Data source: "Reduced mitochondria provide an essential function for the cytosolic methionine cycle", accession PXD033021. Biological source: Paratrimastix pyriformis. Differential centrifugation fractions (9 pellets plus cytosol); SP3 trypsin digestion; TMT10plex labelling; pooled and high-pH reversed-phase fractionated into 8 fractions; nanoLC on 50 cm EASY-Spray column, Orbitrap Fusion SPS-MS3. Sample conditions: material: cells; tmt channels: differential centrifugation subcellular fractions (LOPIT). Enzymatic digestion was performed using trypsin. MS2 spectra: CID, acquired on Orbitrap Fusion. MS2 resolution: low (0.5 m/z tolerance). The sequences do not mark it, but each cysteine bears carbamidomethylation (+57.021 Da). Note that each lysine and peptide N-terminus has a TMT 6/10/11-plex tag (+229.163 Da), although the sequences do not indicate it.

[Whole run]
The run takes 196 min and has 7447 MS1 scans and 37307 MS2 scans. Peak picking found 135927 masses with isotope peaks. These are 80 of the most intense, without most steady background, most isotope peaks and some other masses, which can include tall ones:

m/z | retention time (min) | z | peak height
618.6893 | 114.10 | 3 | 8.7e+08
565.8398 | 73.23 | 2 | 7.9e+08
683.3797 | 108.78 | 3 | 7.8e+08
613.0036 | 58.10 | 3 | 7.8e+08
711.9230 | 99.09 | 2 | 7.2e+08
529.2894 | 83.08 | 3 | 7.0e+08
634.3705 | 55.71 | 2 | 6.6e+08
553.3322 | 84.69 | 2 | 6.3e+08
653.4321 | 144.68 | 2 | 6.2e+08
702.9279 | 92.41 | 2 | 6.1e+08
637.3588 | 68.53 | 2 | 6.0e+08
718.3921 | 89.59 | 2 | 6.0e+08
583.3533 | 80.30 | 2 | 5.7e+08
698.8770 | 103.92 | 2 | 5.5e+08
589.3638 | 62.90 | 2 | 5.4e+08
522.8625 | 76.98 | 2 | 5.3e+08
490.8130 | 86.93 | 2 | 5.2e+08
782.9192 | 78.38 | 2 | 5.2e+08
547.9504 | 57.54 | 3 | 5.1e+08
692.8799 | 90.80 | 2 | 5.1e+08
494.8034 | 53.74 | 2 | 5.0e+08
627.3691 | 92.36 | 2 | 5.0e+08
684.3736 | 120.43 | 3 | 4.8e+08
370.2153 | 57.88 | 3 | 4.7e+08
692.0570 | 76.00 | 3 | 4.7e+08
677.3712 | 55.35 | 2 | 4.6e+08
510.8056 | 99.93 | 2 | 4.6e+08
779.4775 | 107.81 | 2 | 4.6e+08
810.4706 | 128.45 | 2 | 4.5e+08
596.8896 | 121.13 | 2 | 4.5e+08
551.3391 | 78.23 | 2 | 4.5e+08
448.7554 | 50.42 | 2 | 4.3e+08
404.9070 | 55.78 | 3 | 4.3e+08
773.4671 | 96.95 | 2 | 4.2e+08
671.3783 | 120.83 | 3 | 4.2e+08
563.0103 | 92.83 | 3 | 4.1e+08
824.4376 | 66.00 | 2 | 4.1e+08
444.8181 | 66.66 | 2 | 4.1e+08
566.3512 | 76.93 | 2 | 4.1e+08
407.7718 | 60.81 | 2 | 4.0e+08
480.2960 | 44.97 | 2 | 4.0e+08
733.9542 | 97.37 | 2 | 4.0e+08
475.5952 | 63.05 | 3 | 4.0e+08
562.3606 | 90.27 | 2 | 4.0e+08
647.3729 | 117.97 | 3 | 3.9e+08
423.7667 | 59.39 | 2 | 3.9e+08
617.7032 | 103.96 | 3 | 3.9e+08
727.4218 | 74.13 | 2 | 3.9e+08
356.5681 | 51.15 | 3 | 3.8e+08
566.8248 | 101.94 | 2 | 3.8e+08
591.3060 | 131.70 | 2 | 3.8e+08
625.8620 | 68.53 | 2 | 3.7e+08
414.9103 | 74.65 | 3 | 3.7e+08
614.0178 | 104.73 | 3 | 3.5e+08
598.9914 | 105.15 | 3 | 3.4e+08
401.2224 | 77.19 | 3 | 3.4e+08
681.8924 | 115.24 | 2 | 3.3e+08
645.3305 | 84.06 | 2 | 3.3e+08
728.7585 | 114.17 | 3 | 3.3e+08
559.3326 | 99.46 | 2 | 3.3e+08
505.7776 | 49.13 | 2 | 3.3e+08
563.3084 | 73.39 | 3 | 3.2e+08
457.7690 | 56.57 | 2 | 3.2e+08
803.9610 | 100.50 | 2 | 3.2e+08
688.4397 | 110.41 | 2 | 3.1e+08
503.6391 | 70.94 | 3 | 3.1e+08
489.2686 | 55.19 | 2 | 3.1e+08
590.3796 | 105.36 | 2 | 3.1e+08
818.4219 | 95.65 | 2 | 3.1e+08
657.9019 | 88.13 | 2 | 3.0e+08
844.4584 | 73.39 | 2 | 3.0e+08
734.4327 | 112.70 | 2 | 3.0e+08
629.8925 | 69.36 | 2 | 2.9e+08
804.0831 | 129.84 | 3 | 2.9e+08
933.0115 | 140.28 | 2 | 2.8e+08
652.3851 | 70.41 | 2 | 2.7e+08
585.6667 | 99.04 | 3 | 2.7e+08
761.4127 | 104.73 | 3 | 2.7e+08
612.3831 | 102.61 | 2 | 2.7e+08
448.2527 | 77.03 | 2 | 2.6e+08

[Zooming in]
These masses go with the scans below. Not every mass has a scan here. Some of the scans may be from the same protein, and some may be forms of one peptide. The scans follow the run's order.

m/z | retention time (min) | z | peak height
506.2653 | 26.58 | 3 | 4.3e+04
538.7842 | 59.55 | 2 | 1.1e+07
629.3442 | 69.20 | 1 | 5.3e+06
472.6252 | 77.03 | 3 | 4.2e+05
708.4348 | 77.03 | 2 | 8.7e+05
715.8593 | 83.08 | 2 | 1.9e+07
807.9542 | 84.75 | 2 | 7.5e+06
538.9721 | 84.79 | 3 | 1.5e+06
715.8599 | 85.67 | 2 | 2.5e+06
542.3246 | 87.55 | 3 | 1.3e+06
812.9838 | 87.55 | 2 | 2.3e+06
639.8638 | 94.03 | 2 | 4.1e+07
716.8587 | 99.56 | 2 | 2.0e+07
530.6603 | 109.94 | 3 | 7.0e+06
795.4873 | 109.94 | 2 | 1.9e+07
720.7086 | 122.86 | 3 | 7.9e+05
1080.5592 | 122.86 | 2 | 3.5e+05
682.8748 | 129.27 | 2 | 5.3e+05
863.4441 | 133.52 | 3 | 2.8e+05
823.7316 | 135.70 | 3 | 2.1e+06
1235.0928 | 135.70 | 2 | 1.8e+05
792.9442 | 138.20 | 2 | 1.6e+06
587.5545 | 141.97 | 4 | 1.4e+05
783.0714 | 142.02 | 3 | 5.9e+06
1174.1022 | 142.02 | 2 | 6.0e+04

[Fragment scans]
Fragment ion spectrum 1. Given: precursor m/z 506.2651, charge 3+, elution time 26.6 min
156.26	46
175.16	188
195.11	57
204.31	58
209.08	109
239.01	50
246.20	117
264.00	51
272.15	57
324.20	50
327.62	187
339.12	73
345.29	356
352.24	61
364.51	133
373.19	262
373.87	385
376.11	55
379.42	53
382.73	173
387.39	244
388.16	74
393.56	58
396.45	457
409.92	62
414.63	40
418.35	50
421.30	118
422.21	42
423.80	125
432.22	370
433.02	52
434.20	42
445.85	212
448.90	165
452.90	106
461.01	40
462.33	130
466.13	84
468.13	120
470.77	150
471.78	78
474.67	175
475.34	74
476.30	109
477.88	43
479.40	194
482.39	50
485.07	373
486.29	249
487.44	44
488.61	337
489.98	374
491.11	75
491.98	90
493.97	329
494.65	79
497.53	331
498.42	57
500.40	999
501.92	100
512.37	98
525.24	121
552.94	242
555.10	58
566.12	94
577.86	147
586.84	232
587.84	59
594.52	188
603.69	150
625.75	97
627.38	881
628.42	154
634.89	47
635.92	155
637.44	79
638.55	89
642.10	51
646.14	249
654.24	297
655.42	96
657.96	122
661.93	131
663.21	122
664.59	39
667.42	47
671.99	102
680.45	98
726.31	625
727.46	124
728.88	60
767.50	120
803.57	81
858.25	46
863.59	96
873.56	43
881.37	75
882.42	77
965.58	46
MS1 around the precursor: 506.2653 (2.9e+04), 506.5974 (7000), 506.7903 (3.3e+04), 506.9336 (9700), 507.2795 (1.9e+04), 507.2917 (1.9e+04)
Call: DHATHVDVTHR - very high, 99%
From: Narbonolide/10-deoxymethynolide synthase PikA1 (PAPYR_8948, A0ABQ8U9J5)
Annotation: 175.16 [y1] | 327.62 [b4²⁺] | 345.29 [b1] | 387.39 [b5-H2O²⁺] | 396.45 [b5²⁺] | 432.22 [y7²⁺] | 445.85 [b6²⁺] | 482.39 [b2] | 500.40 [prec-H2O³⁺] | 512.37 [y4] | 525.24 [a3] | 552.94 [b8²⁺] | 586.84 [y10²⁺] | 594.52 [b9-H2O²⁺] | 603.69 [b9²⁺] | 627.38 [y5] | 628.42 [y5 iso1] | 654.24 [b4] | 655.42 [b4 iso1] | 671.99 [b10²⁺] | 726.31 [y6] | 727.46 [y6 iso1] | 863.59 [y7]

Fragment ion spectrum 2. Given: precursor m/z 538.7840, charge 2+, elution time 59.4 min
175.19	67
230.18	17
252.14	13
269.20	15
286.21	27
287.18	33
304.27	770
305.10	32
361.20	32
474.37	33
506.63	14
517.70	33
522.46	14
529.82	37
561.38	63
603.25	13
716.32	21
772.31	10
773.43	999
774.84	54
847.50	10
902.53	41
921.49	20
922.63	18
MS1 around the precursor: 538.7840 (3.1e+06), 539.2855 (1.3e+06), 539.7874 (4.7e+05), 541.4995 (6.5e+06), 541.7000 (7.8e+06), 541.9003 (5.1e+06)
Call: MLSPDER - moderate, 80% or none of these - very low, 20%
From: Narbonolide/10-deoxymethynolide synthase PikA1 (PAPYR_8948, A0ABQ8U9J5), if the peptide is right
Annotation: 175.19 [y1] | 286.21 [y2-H2O] | 287.18 [y2-NH3] | 304.27 [y2] | 361.20 [b1] | 474.37 [b2] | 529.82 [prec-H2O²⁺] | 561.38 [b3] | 716.32 [y6] | 773.43 [b5] | 902.53 [b6]

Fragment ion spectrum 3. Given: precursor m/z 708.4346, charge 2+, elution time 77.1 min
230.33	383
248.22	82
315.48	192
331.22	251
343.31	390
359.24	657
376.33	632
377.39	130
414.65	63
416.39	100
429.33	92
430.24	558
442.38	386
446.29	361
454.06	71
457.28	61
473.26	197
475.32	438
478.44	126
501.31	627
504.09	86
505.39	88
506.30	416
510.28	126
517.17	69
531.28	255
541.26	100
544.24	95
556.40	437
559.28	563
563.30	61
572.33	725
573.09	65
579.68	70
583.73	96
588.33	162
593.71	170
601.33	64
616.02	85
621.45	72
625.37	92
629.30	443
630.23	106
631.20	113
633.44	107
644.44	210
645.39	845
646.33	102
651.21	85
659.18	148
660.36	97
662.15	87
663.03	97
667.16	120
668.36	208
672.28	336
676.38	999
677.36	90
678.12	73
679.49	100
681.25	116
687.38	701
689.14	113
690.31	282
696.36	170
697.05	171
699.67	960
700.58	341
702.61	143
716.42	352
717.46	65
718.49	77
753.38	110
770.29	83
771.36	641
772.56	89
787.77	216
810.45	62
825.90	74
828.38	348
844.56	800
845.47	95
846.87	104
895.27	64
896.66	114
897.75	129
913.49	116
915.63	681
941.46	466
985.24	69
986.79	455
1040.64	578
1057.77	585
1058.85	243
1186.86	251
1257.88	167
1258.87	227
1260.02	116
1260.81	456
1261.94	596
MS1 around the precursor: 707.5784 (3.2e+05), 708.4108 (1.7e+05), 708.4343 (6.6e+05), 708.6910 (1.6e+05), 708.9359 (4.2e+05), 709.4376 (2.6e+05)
Call: EAAAGAAGLVK - very high, 99%
From: Narbonolide/10-deoxymethynolide synthase PikA1 (PAPYR_8948, A0ABQ8U9J5)
Annotation: 331.22 [a1] | 359.24 [b1] | 376.33 [y1] | 377.39 [y1 iso1] | 430.24 [b2] | 457.28 [y2-H2O] | 473.26 [a3] | 475.32 [y2] | 501.31 [b3] | 572.33 [b4] | 588.33 [y3] | 601.33 [a5] | 629.30 [b5] | 630.23 [b5 iso1] | 645.39 [y4] | 646.33 [y4 iso1] | 699.67 [prec-H2O²⁺] | 716.42 [y5] | 717.46 [y5 iso1] | 753.38 [b7-H2O] | 771.36 [b7] | 810.45 [b8-H2O] | 828.38 [b8] | 844.56 [y7] | 845.47 [y7 iso1] | 915.63 [y8] | 941.46 [b9] | 986.79 [y9] | 1040.64 [b10] | 1057.77 [y10] | 1058.85 [y10 iso1]

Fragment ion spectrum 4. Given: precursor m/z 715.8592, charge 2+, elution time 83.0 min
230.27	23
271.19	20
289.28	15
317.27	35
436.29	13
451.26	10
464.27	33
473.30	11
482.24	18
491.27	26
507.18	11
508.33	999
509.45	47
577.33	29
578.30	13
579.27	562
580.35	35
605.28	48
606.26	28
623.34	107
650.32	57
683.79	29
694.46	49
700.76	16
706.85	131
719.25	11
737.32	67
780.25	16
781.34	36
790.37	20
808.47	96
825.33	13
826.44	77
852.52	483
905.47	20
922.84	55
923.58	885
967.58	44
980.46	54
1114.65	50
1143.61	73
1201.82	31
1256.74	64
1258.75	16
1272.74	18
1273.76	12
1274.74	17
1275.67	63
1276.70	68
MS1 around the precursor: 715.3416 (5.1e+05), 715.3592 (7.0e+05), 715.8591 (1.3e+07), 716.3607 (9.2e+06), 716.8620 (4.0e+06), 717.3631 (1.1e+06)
Call: SFDASAN[+0.9840]GYIR - very high, 99%
From: Narbonolide/10-deoxymethynolide synthase PikA1 (PAPYR_8948, A0ABQ8U9J5)
Annotation: 271.19 [y2-NH3] | 317.27 [b1] | 464.27 [b2] | 491.27 [y4-NH3] | 508.33 [y4] | 509.45 [y4 iso1] | 579.27 [b3] | 580.35 [b3 iso1] | 605.28 [y5-H2O] | 623.34 [y5] | 650.32 [b4] | 694.46 [y6] | 706.85 [prec-H2O²⁺] | 737.32 [b5] | 781.34 [y7] | 790.37 [b6-H2O] | 808.47 [b6] | 852.52 [y8] | 923.58 [b7] | 967.58 [y9] | 980.46 [b8] | 1114.65 [y10] | 1143.61 [b9] | 1256.74 [b10]

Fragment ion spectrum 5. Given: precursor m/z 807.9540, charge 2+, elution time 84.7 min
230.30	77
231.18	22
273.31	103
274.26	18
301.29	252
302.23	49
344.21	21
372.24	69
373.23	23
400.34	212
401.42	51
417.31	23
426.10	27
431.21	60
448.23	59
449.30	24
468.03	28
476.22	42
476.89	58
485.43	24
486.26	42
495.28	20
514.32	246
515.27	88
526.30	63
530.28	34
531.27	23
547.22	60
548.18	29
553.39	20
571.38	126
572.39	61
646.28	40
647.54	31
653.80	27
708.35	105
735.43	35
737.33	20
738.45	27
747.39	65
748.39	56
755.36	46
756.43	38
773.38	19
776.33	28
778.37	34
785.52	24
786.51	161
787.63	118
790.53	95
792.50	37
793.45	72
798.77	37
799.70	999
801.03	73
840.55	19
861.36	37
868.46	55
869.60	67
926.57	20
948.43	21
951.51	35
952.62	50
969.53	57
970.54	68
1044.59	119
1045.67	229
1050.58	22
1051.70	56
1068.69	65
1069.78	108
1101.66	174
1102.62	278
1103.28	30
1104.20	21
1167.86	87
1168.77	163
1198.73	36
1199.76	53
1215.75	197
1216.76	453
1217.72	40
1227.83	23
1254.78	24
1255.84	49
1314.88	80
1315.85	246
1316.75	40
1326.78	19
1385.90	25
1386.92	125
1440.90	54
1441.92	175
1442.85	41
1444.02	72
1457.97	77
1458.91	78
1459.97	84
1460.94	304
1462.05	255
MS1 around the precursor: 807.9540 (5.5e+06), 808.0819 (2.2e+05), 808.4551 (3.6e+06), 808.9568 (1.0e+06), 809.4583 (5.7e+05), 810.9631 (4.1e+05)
Call: AVNGPSLTVVSGER - very high, 99%
From: Narbonolide/10-deoxymethynolide synthase PikA1 (PAPYR_8948, A0ABQ8U9J5)
Annotation: 273.31 [a1] | 301.29 [b1] | 344.21 [y3-NH3] | 400.34 [b2] | 401.42 [b2 iso1] | 431.21 [y4-NH3] | 448.23 [y4] | 449.30 [y4 iso1] | 514.32 [b3] | 515.27 [b3 iso1] | 530.28 [y5-NH3] | 553.39 [b4-H2O] | 571.38 [b4] | 572.39 [b4 iso1] | 738.45 [b6-NH3] | 747.39 [y7] | 840.55 [a7] | 952.62 [b8-NH3] | 969.53 [b8] | 1044.59 [y10] | 1050.58 [b9-H2O] | 1051.70 [b9-NH3] | 1068.69 [b9] | 1101.66 [y11] | 1167.86 [b10] | 1198.73 [y12-NH3] | 1215.75 [y12] | 1254.78 [b11] | 1440.90 [b13]

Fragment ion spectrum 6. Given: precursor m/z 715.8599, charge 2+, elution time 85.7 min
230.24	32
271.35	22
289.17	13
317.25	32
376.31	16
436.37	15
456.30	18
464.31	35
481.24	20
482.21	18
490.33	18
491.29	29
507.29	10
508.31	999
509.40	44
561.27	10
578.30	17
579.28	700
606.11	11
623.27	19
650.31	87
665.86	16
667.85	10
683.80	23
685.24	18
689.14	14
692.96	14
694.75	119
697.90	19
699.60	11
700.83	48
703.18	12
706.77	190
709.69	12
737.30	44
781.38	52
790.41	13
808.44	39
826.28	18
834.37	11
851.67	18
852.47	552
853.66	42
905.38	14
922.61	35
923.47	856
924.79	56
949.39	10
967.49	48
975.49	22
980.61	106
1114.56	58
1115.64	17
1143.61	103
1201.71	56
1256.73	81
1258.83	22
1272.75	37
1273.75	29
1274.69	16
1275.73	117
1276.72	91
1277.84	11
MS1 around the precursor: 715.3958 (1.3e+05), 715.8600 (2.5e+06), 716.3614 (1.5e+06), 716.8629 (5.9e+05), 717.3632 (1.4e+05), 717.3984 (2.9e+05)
The same precursor as scan 4, but 3 min later. The peaks in common include scan 4's b8, b9, b10, y4, y7, y8, y9 and y10.
Call: SFDASAN[+0.9840]GYIR - very high, 99%
From: Narbonolide/10-deoxymethynolide synthase PikA1 (PAPYR_8948, A0ABQ8U9J5)
Annotation: 271.35 [y2-NH3] | 317.25 [b1] | 464.31 [b2] | 491.29 [y4-NH3] | 508.31 [y4] | 509.40 [y4 iso1] | 579.28 [b3] | 650.31 [b4] | 706.77 [prec-H2O²⁺] | 737.30 [b5] | 781.38 [y7] | 808.44 [b6] | 852.47 [y8] | 853.66 [y8 iso1] | 923.47 [b7] | 967.49 [y9] | 980.61 [b8] | 1114.56 [y10] | 1115.64 [y10 iso1] | 1143.61 [b9] | 1256.73 [b10]

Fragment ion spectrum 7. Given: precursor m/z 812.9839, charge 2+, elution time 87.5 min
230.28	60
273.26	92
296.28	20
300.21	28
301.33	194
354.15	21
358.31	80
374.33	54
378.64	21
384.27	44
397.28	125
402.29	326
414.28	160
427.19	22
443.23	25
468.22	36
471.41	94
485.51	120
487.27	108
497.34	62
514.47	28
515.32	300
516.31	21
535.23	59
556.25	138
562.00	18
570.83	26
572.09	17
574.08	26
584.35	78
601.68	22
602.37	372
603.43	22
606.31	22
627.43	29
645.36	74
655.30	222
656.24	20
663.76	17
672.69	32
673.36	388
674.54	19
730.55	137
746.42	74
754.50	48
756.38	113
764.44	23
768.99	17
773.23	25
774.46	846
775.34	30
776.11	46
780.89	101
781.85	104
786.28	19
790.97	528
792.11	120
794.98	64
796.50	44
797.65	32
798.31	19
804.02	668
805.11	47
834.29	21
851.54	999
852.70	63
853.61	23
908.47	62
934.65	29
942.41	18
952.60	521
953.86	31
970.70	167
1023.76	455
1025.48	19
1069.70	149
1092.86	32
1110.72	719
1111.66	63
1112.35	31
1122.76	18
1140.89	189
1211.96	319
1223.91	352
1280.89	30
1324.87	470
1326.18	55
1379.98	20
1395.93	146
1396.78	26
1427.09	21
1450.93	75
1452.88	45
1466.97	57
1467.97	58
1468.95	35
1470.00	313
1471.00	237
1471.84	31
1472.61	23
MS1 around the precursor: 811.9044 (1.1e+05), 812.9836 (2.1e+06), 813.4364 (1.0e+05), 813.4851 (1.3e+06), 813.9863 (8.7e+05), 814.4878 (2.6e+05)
Call: ATLSATPVVAAPAAR - very high, 99%
From: Narbonolide/10-deoxymethynolide synthase PikA1 (PAPYR_8948, A0ABQ8U9J5)
Annotation: 273.26 [a1] | 300.21 [y3-NH3] | 301.33 [b1] | 374.33 [a2] | 384.27 [b2-H2O] | 397.28 [y4-NH3] | 402.29 [b2] | 414.28 [y4] | 485.51 [y5] | 487.27 [a3] | 497.34 [b3-H2O] | 515.32 [b3] | 516.31 [b3 iso1] | 556.25 [y6] | 584.35 [b4-H2O] | 602.37 [b4] | 603.43 [b4 iso1] | 645.36 [a5] | 655.30 [y7 or b5-H2O] | 673.36 [b5] | 674.54 [b5 iso1] | 746.42 [a6] | 754.50 [y8] | 756.38 [b6-H2O] | 774.46 [b6] | 775.34 [b6 iso1] | 804.02 [prec-H2O²⁺] | 851.54 [y9] | 852.70 [y9 iso1] | 934.65 [y10-H2O] | 952.60 [y10] | 970.70 [b8] | 1023.76 [y11] | 1069.70 [b9] | 1110.72 [y12] | 1111.66 [y12 iso1] | 1122.76 [b10-H2O] | 1140.89 [b10] | 1211.96 [b11] | 1223.91 [y13] | 1324.87 [y14] | 1379.98 [b13] | 1450.93 [b14]

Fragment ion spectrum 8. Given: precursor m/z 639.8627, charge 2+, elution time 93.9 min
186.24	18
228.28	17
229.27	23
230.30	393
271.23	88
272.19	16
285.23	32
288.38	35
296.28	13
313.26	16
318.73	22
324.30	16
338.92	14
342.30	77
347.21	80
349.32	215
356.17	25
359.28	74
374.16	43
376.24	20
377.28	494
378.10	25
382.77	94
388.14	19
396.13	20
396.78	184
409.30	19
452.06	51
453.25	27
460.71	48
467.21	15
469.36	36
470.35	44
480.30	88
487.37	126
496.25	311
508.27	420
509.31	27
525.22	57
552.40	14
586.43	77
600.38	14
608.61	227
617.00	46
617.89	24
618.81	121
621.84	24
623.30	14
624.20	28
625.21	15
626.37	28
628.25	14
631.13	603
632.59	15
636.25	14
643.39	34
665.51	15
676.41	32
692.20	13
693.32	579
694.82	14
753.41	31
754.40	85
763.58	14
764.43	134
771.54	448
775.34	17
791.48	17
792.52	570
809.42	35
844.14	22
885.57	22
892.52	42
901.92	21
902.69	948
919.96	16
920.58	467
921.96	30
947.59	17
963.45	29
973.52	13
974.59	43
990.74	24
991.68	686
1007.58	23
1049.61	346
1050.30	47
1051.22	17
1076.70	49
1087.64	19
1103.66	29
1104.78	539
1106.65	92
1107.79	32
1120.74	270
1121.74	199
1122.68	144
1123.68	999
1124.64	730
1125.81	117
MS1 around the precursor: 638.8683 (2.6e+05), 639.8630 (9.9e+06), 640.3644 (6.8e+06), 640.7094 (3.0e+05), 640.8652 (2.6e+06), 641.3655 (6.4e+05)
Call: FMQGVQALR - very high, 99%
From: Narbonolide/10-deoxymethynolide synthase PikA1 (PAPYR_8948, A0ABQ8U9J5)
Annotation: 271.23 [y2-NH3] | 288.38 [y2] | 342.30 [y3-NH3] | 349.32 [a1] | 359.28 [y3] | 377.28 [b1] | 378.10 [b1 iso1] | 469.36 [y4-H2O] | 470.35 [y4-NH3] | 480.30 [a2] | 487.37 [y4] | 508.27 [b2] | 509.31 [b2 iso1] | 586.43 [y5] | 608.61 [a3] | 626.37 [y6-NH3] | 631.13 [prec-H2O²⁺] | 643.39 [y6] | 676.41 [b4-NH3] | 693.32 [b4] | 754.40 [y7-NH3] | 764.43 [a5] | 771.54 [y7] | 792.52 [b5] | 885.57 [y8-NH3] | 902.69 [y8] | 920.58 [b6] | 974.59 [b7-NH3] | 991.68 [b7] | 1076.70 [a8] | 1104.78 [b8]

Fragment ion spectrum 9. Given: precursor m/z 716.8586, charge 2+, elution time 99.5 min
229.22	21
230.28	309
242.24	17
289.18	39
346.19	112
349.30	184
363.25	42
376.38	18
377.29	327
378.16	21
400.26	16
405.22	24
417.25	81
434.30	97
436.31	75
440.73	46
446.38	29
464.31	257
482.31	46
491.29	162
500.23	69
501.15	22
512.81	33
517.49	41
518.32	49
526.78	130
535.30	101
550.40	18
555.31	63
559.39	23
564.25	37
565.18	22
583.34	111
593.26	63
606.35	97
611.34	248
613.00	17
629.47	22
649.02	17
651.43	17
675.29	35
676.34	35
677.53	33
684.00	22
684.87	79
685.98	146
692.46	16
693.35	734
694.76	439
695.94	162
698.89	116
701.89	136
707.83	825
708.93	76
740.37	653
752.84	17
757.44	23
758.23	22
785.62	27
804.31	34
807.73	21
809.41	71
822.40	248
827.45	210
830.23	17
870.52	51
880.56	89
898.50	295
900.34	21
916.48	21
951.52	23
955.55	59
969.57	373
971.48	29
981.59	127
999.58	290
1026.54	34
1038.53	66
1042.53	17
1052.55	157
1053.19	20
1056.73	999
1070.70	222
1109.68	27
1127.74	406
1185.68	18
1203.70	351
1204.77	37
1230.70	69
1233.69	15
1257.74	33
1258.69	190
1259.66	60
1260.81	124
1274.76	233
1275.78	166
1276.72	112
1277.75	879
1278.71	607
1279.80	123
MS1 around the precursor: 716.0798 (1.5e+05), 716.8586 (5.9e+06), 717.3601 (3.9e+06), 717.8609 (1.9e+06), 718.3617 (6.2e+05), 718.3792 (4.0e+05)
Call: FSFESATAGMR - very high, 99%
From: Narbonolide/10-deoxymethynolide synthase PikA1 (PAPYR_8948, A0ABQ8U9J5)
Annotation: 289.18 [y2-NH3] | 346.19 [y3-NH3] | 349.30 [a1] | 363.25 [y3] | 377.29 [b1] | 378.16 [b1 iso1] | 417.25 [y4-NH3] | 434.30 [y4] | 436.31 [a2] | 446.38 [b2-H2O] | 464.31 [b2] | 518.32 [y5-NH3] | 535.30 [y5] | 583.34 [a3] | 606.35 [y6] | 611.34 [b3] | 675.29 [y7-H2O] | 693.35 [y7] | 707.83 [prec-H2O²⁺] | 740.37 [b4] | 809.41 [b5-H2O] | 822.40 [y8] | 827.45 [b5] | 870.52 [a6] | 880.56 [b6-H2O] | 898.50 [b6] | 951.52 [y9-H2O] | 969.57 [y9] | 981.59 [b7-H2O] | 999.58 [b7] | 1038.53 [y10-H2O] | 1052.55 [b8-H2O] | 1056.73 [y10] | 1070.70 [b8] | 1109.68 [b9-H2O] | 1127.74 [b9] | 1230.70 [a10] | 1258.69 [b10] | 1259.66 [b10 iso1]

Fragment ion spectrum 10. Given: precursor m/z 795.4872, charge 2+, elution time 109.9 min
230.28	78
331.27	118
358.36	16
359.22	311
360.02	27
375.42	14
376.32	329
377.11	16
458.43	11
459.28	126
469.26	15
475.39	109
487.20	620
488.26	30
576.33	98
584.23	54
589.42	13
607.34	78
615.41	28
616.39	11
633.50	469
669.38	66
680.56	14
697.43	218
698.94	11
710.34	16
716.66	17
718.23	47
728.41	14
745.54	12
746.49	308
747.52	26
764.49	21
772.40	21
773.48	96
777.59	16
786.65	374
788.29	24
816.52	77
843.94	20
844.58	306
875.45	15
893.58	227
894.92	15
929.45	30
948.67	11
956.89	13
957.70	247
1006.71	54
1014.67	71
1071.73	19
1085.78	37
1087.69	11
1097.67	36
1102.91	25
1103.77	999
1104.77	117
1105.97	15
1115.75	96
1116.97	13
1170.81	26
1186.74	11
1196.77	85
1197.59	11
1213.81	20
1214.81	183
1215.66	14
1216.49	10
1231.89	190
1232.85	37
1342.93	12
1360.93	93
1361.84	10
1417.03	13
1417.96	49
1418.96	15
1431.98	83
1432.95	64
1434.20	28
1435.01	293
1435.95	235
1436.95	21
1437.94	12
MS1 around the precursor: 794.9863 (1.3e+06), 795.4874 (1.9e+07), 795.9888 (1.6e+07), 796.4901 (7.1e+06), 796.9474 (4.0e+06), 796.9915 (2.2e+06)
Call: EQPLFLGTVK - very high, 99%
From: Narbonolide/10-deoxymethynolide synthase PikA1 (PAPYR_8948, A0ABQ8U9J5)
Annotation: 331.27 [a1] | 359.22 [b1] | 376.32 [y1] | 459.28 [a2] | 475.39 [y2] | 487.20 [b2] | 488.26 [b2 iso1] | 576.33 [y3] | 584.23 [b3] | 615.41 [y4-H2O] | 633.50 [y4] | 669.38 [a4] | 697.43 [b4] | 746.49 [y5] | 747.52 [y5 iso1] | 786.65 [prec-H2O²⁺] | 816.52 [a5] | 844.58 [b5] | 893.58 [y6] | 957.70 [b6] | 1006.71 [y7] | 1014.67 [b7] | 1085.78 [y8-H2O] | 1097.67 [b8-H2O] | 1103.77 [y8] | 1104.77 [y8 iso1] | 1115.75 [b8] | 1196.77 [b9-H2O] | 1197.59 [b9-H2O iso1] | 1213.81 [y9-H2O] | 1214.81 [b9 or y9-NH3] | 1231.89 [y9] | 1232.85 [y9 iso1]

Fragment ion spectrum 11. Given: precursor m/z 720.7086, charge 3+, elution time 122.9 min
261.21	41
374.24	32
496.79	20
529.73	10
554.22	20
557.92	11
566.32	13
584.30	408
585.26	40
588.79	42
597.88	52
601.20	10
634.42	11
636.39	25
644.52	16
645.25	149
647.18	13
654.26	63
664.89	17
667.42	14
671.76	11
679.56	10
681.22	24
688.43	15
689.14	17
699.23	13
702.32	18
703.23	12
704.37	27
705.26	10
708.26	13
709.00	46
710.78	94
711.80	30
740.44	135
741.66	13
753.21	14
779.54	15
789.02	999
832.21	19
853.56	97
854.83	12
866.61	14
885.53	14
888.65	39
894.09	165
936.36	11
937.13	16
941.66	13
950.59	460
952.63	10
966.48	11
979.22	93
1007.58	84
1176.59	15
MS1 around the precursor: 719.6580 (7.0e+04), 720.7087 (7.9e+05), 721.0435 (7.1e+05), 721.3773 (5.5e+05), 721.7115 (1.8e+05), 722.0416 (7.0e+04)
Call: QSMQQCDSLLRPLLGGQ - very high, 99%
From: Narbonolide/10-deoxymethynolide synthase PikA1 (PAPYR_8948, A0ABQ8U9J5)
Annotation: 261.21 [y3] | 374.24 [y4] | 496.79 [b6²⁺] | 554.22 [b7²⁺] | 584.30 [y6] | 585.26 [y6 iso1] | 588.79 [b8-H2O²⁺] | 597.88 [b8²⁺] | 645.25 [b9-H2O²⁺] | 654.26 [b9²⁺] | 704.37 [b4] | 705.26 [b4 iso1] | 710.78 [b10²⁺] | 740.44 [y7] | 789.02 [b11²⁺] | 853.56 [y8] | 894.09 [b13²⁺] | 950.59 [b14²⁺] | 979.22 [b15²⁺] | 1007.58 [b16²⁺]

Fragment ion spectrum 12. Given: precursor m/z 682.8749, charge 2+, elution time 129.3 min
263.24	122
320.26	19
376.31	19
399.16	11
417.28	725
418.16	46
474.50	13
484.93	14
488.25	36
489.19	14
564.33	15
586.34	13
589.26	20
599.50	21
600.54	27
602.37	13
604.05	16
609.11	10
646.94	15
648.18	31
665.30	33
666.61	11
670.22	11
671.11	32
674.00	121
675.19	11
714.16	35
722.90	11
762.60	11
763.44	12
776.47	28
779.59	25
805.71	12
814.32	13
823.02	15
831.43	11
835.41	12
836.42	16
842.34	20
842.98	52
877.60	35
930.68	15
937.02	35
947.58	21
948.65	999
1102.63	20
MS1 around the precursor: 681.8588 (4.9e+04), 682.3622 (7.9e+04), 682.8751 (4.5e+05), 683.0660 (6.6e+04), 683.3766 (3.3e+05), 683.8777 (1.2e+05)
Call: TVAFQTAPGPF - very high, 99%
From: Narbonolide/10-deoxymethynolide synthase PikA1 (PAPYR_8948, A0ABQ8U9J5)
Annotation: 263.24 [y2] | 417.28 [y4] | 418.16 [y4 iso1] | 488.25 [y5] | 489.19 [y5 iso1] | 589.26 [y6] | 674.00 [prec-H2O²⁺] | 776.47 [b5] | 877.60 [b6] | 948.65 [b7] | 1102.63 [b9]

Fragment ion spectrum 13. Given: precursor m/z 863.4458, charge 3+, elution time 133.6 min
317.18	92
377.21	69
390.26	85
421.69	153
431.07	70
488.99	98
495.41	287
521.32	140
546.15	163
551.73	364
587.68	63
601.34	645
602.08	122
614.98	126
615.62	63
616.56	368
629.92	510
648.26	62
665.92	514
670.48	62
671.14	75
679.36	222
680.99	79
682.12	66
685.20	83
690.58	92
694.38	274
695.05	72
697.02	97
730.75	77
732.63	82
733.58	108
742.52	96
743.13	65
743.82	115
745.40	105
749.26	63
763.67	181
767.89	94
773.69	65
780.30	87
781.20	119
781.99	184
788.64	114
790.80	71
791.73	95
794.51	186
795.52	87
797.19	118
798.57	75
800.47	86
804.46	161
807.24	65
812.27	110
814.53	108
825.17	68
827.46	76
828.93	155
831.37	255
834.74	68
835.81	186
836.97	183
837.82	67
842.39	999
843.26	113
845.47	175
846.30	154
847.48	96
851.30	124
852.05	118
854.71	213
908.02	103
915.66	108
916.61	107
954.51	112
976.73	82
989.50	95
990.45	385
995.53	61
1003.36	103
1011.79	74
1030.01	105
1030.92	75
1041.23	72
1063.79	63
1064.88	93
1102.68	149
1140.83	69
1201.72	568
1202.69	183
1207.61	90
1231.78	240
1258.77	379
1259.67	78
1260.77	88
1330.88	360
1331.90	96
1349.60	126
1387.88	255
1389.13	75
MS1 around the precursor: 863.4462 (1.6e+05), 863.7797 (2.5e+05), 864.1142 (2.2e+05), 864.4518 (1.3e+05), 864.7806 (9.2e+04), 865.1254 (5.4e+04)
Call: DNGVQVFIEVGPNPVLCGM[+15.9949]AAR - very high, 99%
From: Narbonolide/10-deoxymethynolide synthase PikA1 (PAPYR_8948, A0ABQ8U9J5)
Annotation: 521.32 [y5] | 601.34 [y11²⁺] | 616.56 [b9²⁺] | 629.92 [y12²⁺] | 679.36 [y13²⁺] | 743.13 [b12²⁺] | 794.51 [y7] | 795.52 [y7 iso1] | 814.53 [a6] | 990.45 [y9] | 1102.68 [b8] | 1201.72 [y11] | 1202.69 [y11 iso1] | 1231.78 [b9] | 1258.77 [y12] | 1259.67 [y12 iso1] | 1330.88 [b10] | 1331.90 [b10 iso1] | 1387.88 [b11]

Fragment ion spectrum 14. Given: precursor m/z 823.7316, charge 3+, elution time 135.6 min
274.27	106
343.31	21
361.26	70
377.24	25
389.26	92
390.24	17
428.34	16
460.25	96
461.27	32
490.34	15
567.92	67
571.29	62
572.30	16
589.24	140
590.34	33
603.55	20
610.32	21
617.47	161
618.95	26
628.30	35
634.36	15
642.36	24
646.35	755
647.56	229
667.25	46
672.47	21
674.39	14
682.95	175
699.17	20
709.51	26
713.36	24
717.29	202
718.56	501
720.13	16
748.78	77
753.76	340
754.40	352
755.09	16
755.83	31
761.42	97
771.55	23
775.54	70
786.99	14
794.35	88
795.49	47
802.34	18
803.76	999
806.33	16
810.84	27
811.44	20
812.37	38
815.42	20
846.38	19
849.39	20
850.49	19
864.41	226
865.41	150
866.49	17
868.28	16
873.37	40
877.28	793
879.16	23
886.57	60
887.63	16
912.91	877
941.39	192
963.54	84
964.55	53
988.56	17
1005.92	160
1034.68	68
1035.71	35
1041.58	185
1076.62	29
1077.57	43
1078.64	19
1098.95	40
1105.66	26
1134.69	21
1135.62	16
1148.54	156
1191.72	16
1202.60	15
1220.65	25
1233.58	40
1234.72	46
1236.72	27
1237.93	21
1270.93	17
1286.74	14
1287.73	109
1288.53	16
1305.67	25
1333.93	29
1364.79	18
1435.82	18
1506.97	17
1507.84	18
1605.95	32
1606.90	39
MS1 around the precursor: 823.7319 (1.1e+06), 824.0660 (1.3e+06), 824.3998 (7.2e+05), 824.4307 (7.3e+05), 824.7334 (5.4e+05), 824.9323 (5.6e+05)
Call: LM[+15.9949]GSCPGEGVMAAVFAGEADVR - very high, 99%
From: Narbonolide/10-deoxymethynolide synthase PikA1 (PAPYR_8948, A0ABQ8U9J5)
Annotation: 274.27 [y2] | 343.31 [b1] | 389.26 [y3] | 390.24 [y3 iso1] | 460.25 [y4] | 461.27 [y4 iso1] | 571.29 [y5-H2O] | 572.30 [y5-H2O iso1] | 589.24 [y5] | 590.34 [y5 iso1] | 617.47 [b10²⁺] | 618.95 [y12²⁺] | 628.30 [y6-H2O] | 646.35 [y6] | 682.95 [b11²⁺] | 709.51 [b12-H2O²⁺] | 717.29 [y7] | 718.56 [b12²⁺] | 753.76 [b13²⁺] | 761.42 [y15²⁺] | 794.35 [b5] | 795.49 [b5 iso1] | 803.76 [b14²⁺] | 864.41 [y8] | 865.41 [y8 iso1] | 873.37 [b6-H2O] | 877.28 [b15²⁺] | 912.91 [b16²⁺] | 941.39 [b17²⁺] | 963.54 [y9] | 964.55 [y9 iso1] | 1005.92 [b18²⁺] | 1077.57 [b8] | 1078.64 [b8 iso1] | 1105.66 [y11] | 1233.58 [b10] | 1236.72 [y12]

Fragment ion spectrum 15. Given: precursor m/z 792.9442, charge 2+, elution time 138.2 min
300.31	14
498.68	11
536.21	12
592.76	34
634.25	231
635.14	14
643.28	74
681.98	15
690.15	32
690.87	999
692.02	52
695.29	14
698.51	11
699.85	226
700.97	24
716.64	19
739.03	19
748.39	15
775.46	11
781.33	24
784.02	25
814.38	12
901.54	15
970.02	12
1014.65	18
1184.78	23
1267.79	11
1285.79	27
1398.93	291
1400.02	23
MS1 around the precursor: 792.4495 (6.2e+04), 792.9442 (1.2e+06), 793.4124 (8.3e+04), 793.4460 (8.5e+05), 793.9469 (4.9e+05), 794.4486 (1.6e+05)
Call: NQLNDSLGLTLPA - very high, 99%
From: Narbonolide/10-deoxymethynolide synthase PikA1 (PAPYR_8948, A0ABQ8U9J5)
Annotation: 300.31 [y3] | 784.02 [prec-H2O²⁺] | 901.54 [b6] | 1014.65 [b7] | 1184.78 [b9] | 1267.79 [b10-H2O] | 1285.79 [b10] | 1398.93 [b11] | 1400.02 [b11 iso1]

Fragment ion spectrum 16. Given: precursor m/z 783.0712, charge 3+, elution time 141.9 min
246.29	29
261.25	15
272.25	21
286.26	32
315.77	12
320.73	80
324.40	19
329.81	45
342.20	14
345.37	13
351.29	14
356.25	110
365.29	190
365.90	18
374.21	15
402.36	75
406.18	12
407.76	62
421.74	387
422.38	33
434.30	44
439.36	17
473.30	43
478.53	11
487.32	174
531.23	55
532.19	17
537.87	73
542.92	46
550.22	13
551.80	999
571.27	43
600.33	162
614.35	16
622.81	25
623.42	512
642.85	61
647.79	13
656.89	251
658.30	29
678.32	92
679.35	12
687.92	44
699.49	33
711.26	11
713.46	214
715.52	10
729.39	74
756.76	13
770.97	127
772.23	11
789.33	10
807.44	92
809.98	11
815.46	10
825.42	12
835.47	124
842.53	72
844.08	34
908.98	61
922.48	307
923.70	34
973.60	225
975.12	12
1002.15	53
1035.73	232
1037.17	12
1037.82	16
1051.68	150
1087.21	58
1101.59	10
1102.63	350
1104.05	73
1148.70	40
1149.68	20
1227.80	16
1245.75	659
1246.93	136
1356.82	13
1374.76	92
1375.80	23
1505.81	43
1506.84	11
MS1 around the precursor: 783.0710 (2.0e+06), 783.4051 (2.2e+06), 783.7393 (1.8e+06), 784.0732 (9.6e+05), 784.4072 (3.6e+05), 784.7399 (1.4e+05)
Call: GFHSALMEPILDEFEGVAR - very high, 99%
From: Narbonolide/10-deoxymethynolide synthase PikA1 (PAPYR_8948, A0ABQ8U9J5)
Annotation: 246.29 [y2] | 286.26 [b3²⁺] | 329.81 [b4²⁺] | 356.25 [b5-H2O²⁺] | 365.29 [b5²⁺] | 402.36 [y4] | 421.74 [b6²⁺] | 434.30 [b2] | 487.32 [b7²⁺] | 531.23 [y5] | 532.19 [y5 iso1] | 551.80 [b8²⁺] | 571.27 [b3] | 600.33 [b9²⁺] | 623.42 [y11²⁺] | 656.89 [b10²⁺] | 658.30 [b4] | 678.32 [y6] | 679.35 [y6 iso1] | 713.46 [b11²⁺] | 729.39 [b5] | 770.97 [b12²⁺] | 807.44 [y7] | 835.47 [b13²⁺] | 842.53 [b6] | 908.98 [b14²⁺] | 922.48 [y8] | 973.60 [b7 or b15²⁺] | 1002.15 [b16²⁺] | 1035.73 [y9] | 1051.68 [b17²⁺] | 1087.21 [b18²⁺] | 1102.63 [b8] | 1148.70 [y10] | 1149.68 [y10 iso1] | 1245.75 [y11] | 1246.93 [y11 iso1] | 1374.76 [y12] | 1375.80 [y12 iso1] | 1505.81 [y13] | 1506.84 [y13 iso1]

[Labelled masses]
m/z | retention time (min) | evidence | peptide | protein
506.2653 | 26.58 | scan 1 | DHATHVDVTHR | Narbonolide/10-deoxymethynolide synthase PikA1 (A0ABQ8U9J5)
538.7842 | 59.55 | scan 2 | MLSPDER (uncertain) | Narbonolide/10-deoxymethynolide synthase PikA1 (A0ABQ8U9J5), if the peptide is right
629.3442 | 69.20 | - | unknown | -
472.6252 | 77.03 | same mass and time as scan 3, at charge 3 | EAAAGAAGLVK | Narbonolide/10-deoxymethynolide synthase PikA1 (A0ABQ8U9J5)
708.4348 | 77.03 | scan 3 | EAAAGAAGLVK | Narbonolide/10-deoxymethynolide synthase PikA1 (A0ABQ8U9J5)
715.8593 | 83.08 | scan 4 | SFDASAN[+0.9840]GYIR | Narbonolide/10-deoxymethynolide synthase PikA1 (A0ABQ8U9J5)
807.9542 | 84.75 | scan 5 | AVNGPSLTVVSGER | Narbonolide/10-deoxymethynolide synthase PikA1 (A0ABQ8U9J5)
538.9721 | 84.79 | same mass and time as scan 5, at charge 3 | AVNGPSLTVVSGER | Narbonolide/10-deoxymethynolide synthase PikA1 (A0ABQ8U9J5)
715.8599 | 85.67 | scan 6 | SFDASAN[+0.9840]GYIR | Narbonolide/10-deoxymethynolide synthase PikA1 (A0ABQ8U9J5)
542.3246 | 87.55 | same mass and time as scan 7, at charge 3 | ATLSATPVVAAPAAR | Narbonolide/10-deoxymethynolide synthase PikA1 (A0ABQ8U9J5)
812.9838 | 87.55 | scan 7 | ATLSATPVVAAPAAR | Narbonolide/10-deoxymethynolide synthase PikA1 (A0ABQ8U9J5)
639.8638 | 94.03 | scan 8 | FMQGVQALR | Narbonolide/10-deoxymethynolide synthase PikA1 (A0ABQ8U9J5)
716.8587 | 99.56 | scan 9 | FSFESATAGMR | Narbonolide/10-deoxymethynolide synthase PikA1 (A0ABQ8U9J5)
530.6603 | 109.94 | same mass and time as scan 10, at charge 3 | EQPLFLGTVK | Narbonolide/10-deoxymethynolide synthase PikA1 (A0ABQ8U9J5)
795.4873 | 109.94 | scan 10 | EQPLFLGTVK | Narbonolide/10-deoxymethynolide synthase PikA1 (A0ABQ8U9J5)
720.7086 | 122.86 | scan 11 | QSMQQCDSLLRPLLGGQ | Narbonolide/10-deoxymethynolide synthase PikA1 (A0ABQ8U9J5)
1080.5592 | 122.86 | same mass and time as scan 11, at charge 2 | QSMQQCDSLLRPLLGGQ | Narbonolide/10-deoxymethynolide synthase PikA1 (A0ABQ8U9J5)
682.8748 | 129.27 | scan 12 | TVAFQTAPGPF | Narbonolide/10-deoxymethynolide synthase PikA1 (A0ABQ8U9J5)
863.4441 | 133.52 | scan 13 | DNGVQVFIEVGPNPVLCGM[+15.9949]AAR | Narbonolide/10-deoxymethynolide synthase PikA1 (A0ABQ8U9J5)
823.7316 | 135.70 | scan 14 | LM[+15.9949]GSCPGEGVMAAVFAGEADVR | Narbonolide/10-deoxymethynolide synthase PikA1 (A0ABQ8U9J5)
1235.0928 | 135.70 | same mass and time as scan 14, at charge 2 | LM[+15.9949]GSCPGEGVMAAVFAGEADVR | Narbonolide/10-deoxymethynolide synthase PikA1 (A0ABQ8U9J5)
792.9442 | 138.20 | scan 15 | NQLNDSLGLTLPA | Narbonolide/10-deoxymethynolide synthase PikA1 (A0ABQ8U9J5)
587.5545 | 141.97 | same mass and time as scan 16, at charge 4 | GFHSALMEPILDEFEGVAR | Narbonolide/10-deoxymethynolide synthase PikA1 (A0ABQ8U9J5)
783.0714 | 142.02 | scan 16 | GFHSALMEPILDEFEGVAR | Narbonolide/10-deoxymethynolide synthase PikA1 (A0ABQ8U9J5)
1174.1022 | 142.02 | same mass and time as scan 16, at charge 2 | GFHSALMEPILDEFEGVAR | Narbonolide/10-deoxymethynolide synthase PikA1 (A0ABQ8U9J5)

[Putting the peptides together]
- Scans 1, 3, 4, 5, 6, 7, 8, 9, 10, 11, 12, 13, 14, 15 and 16: 14 peptides of Narbonolide/10-deoxymethynolide synthase PikA1 (PAPYR_8948, A0ABQ8U9J5). These scans cover residues 8496-8512, 8596-8617, 8633-8646, 8672-8701, 8733-8763, 8917-8927, 8951-8976, 9199-9211, 9505-9515, 9612-9621 and 9628-9638 of its 17079 residues. Scan 2 may belong here too.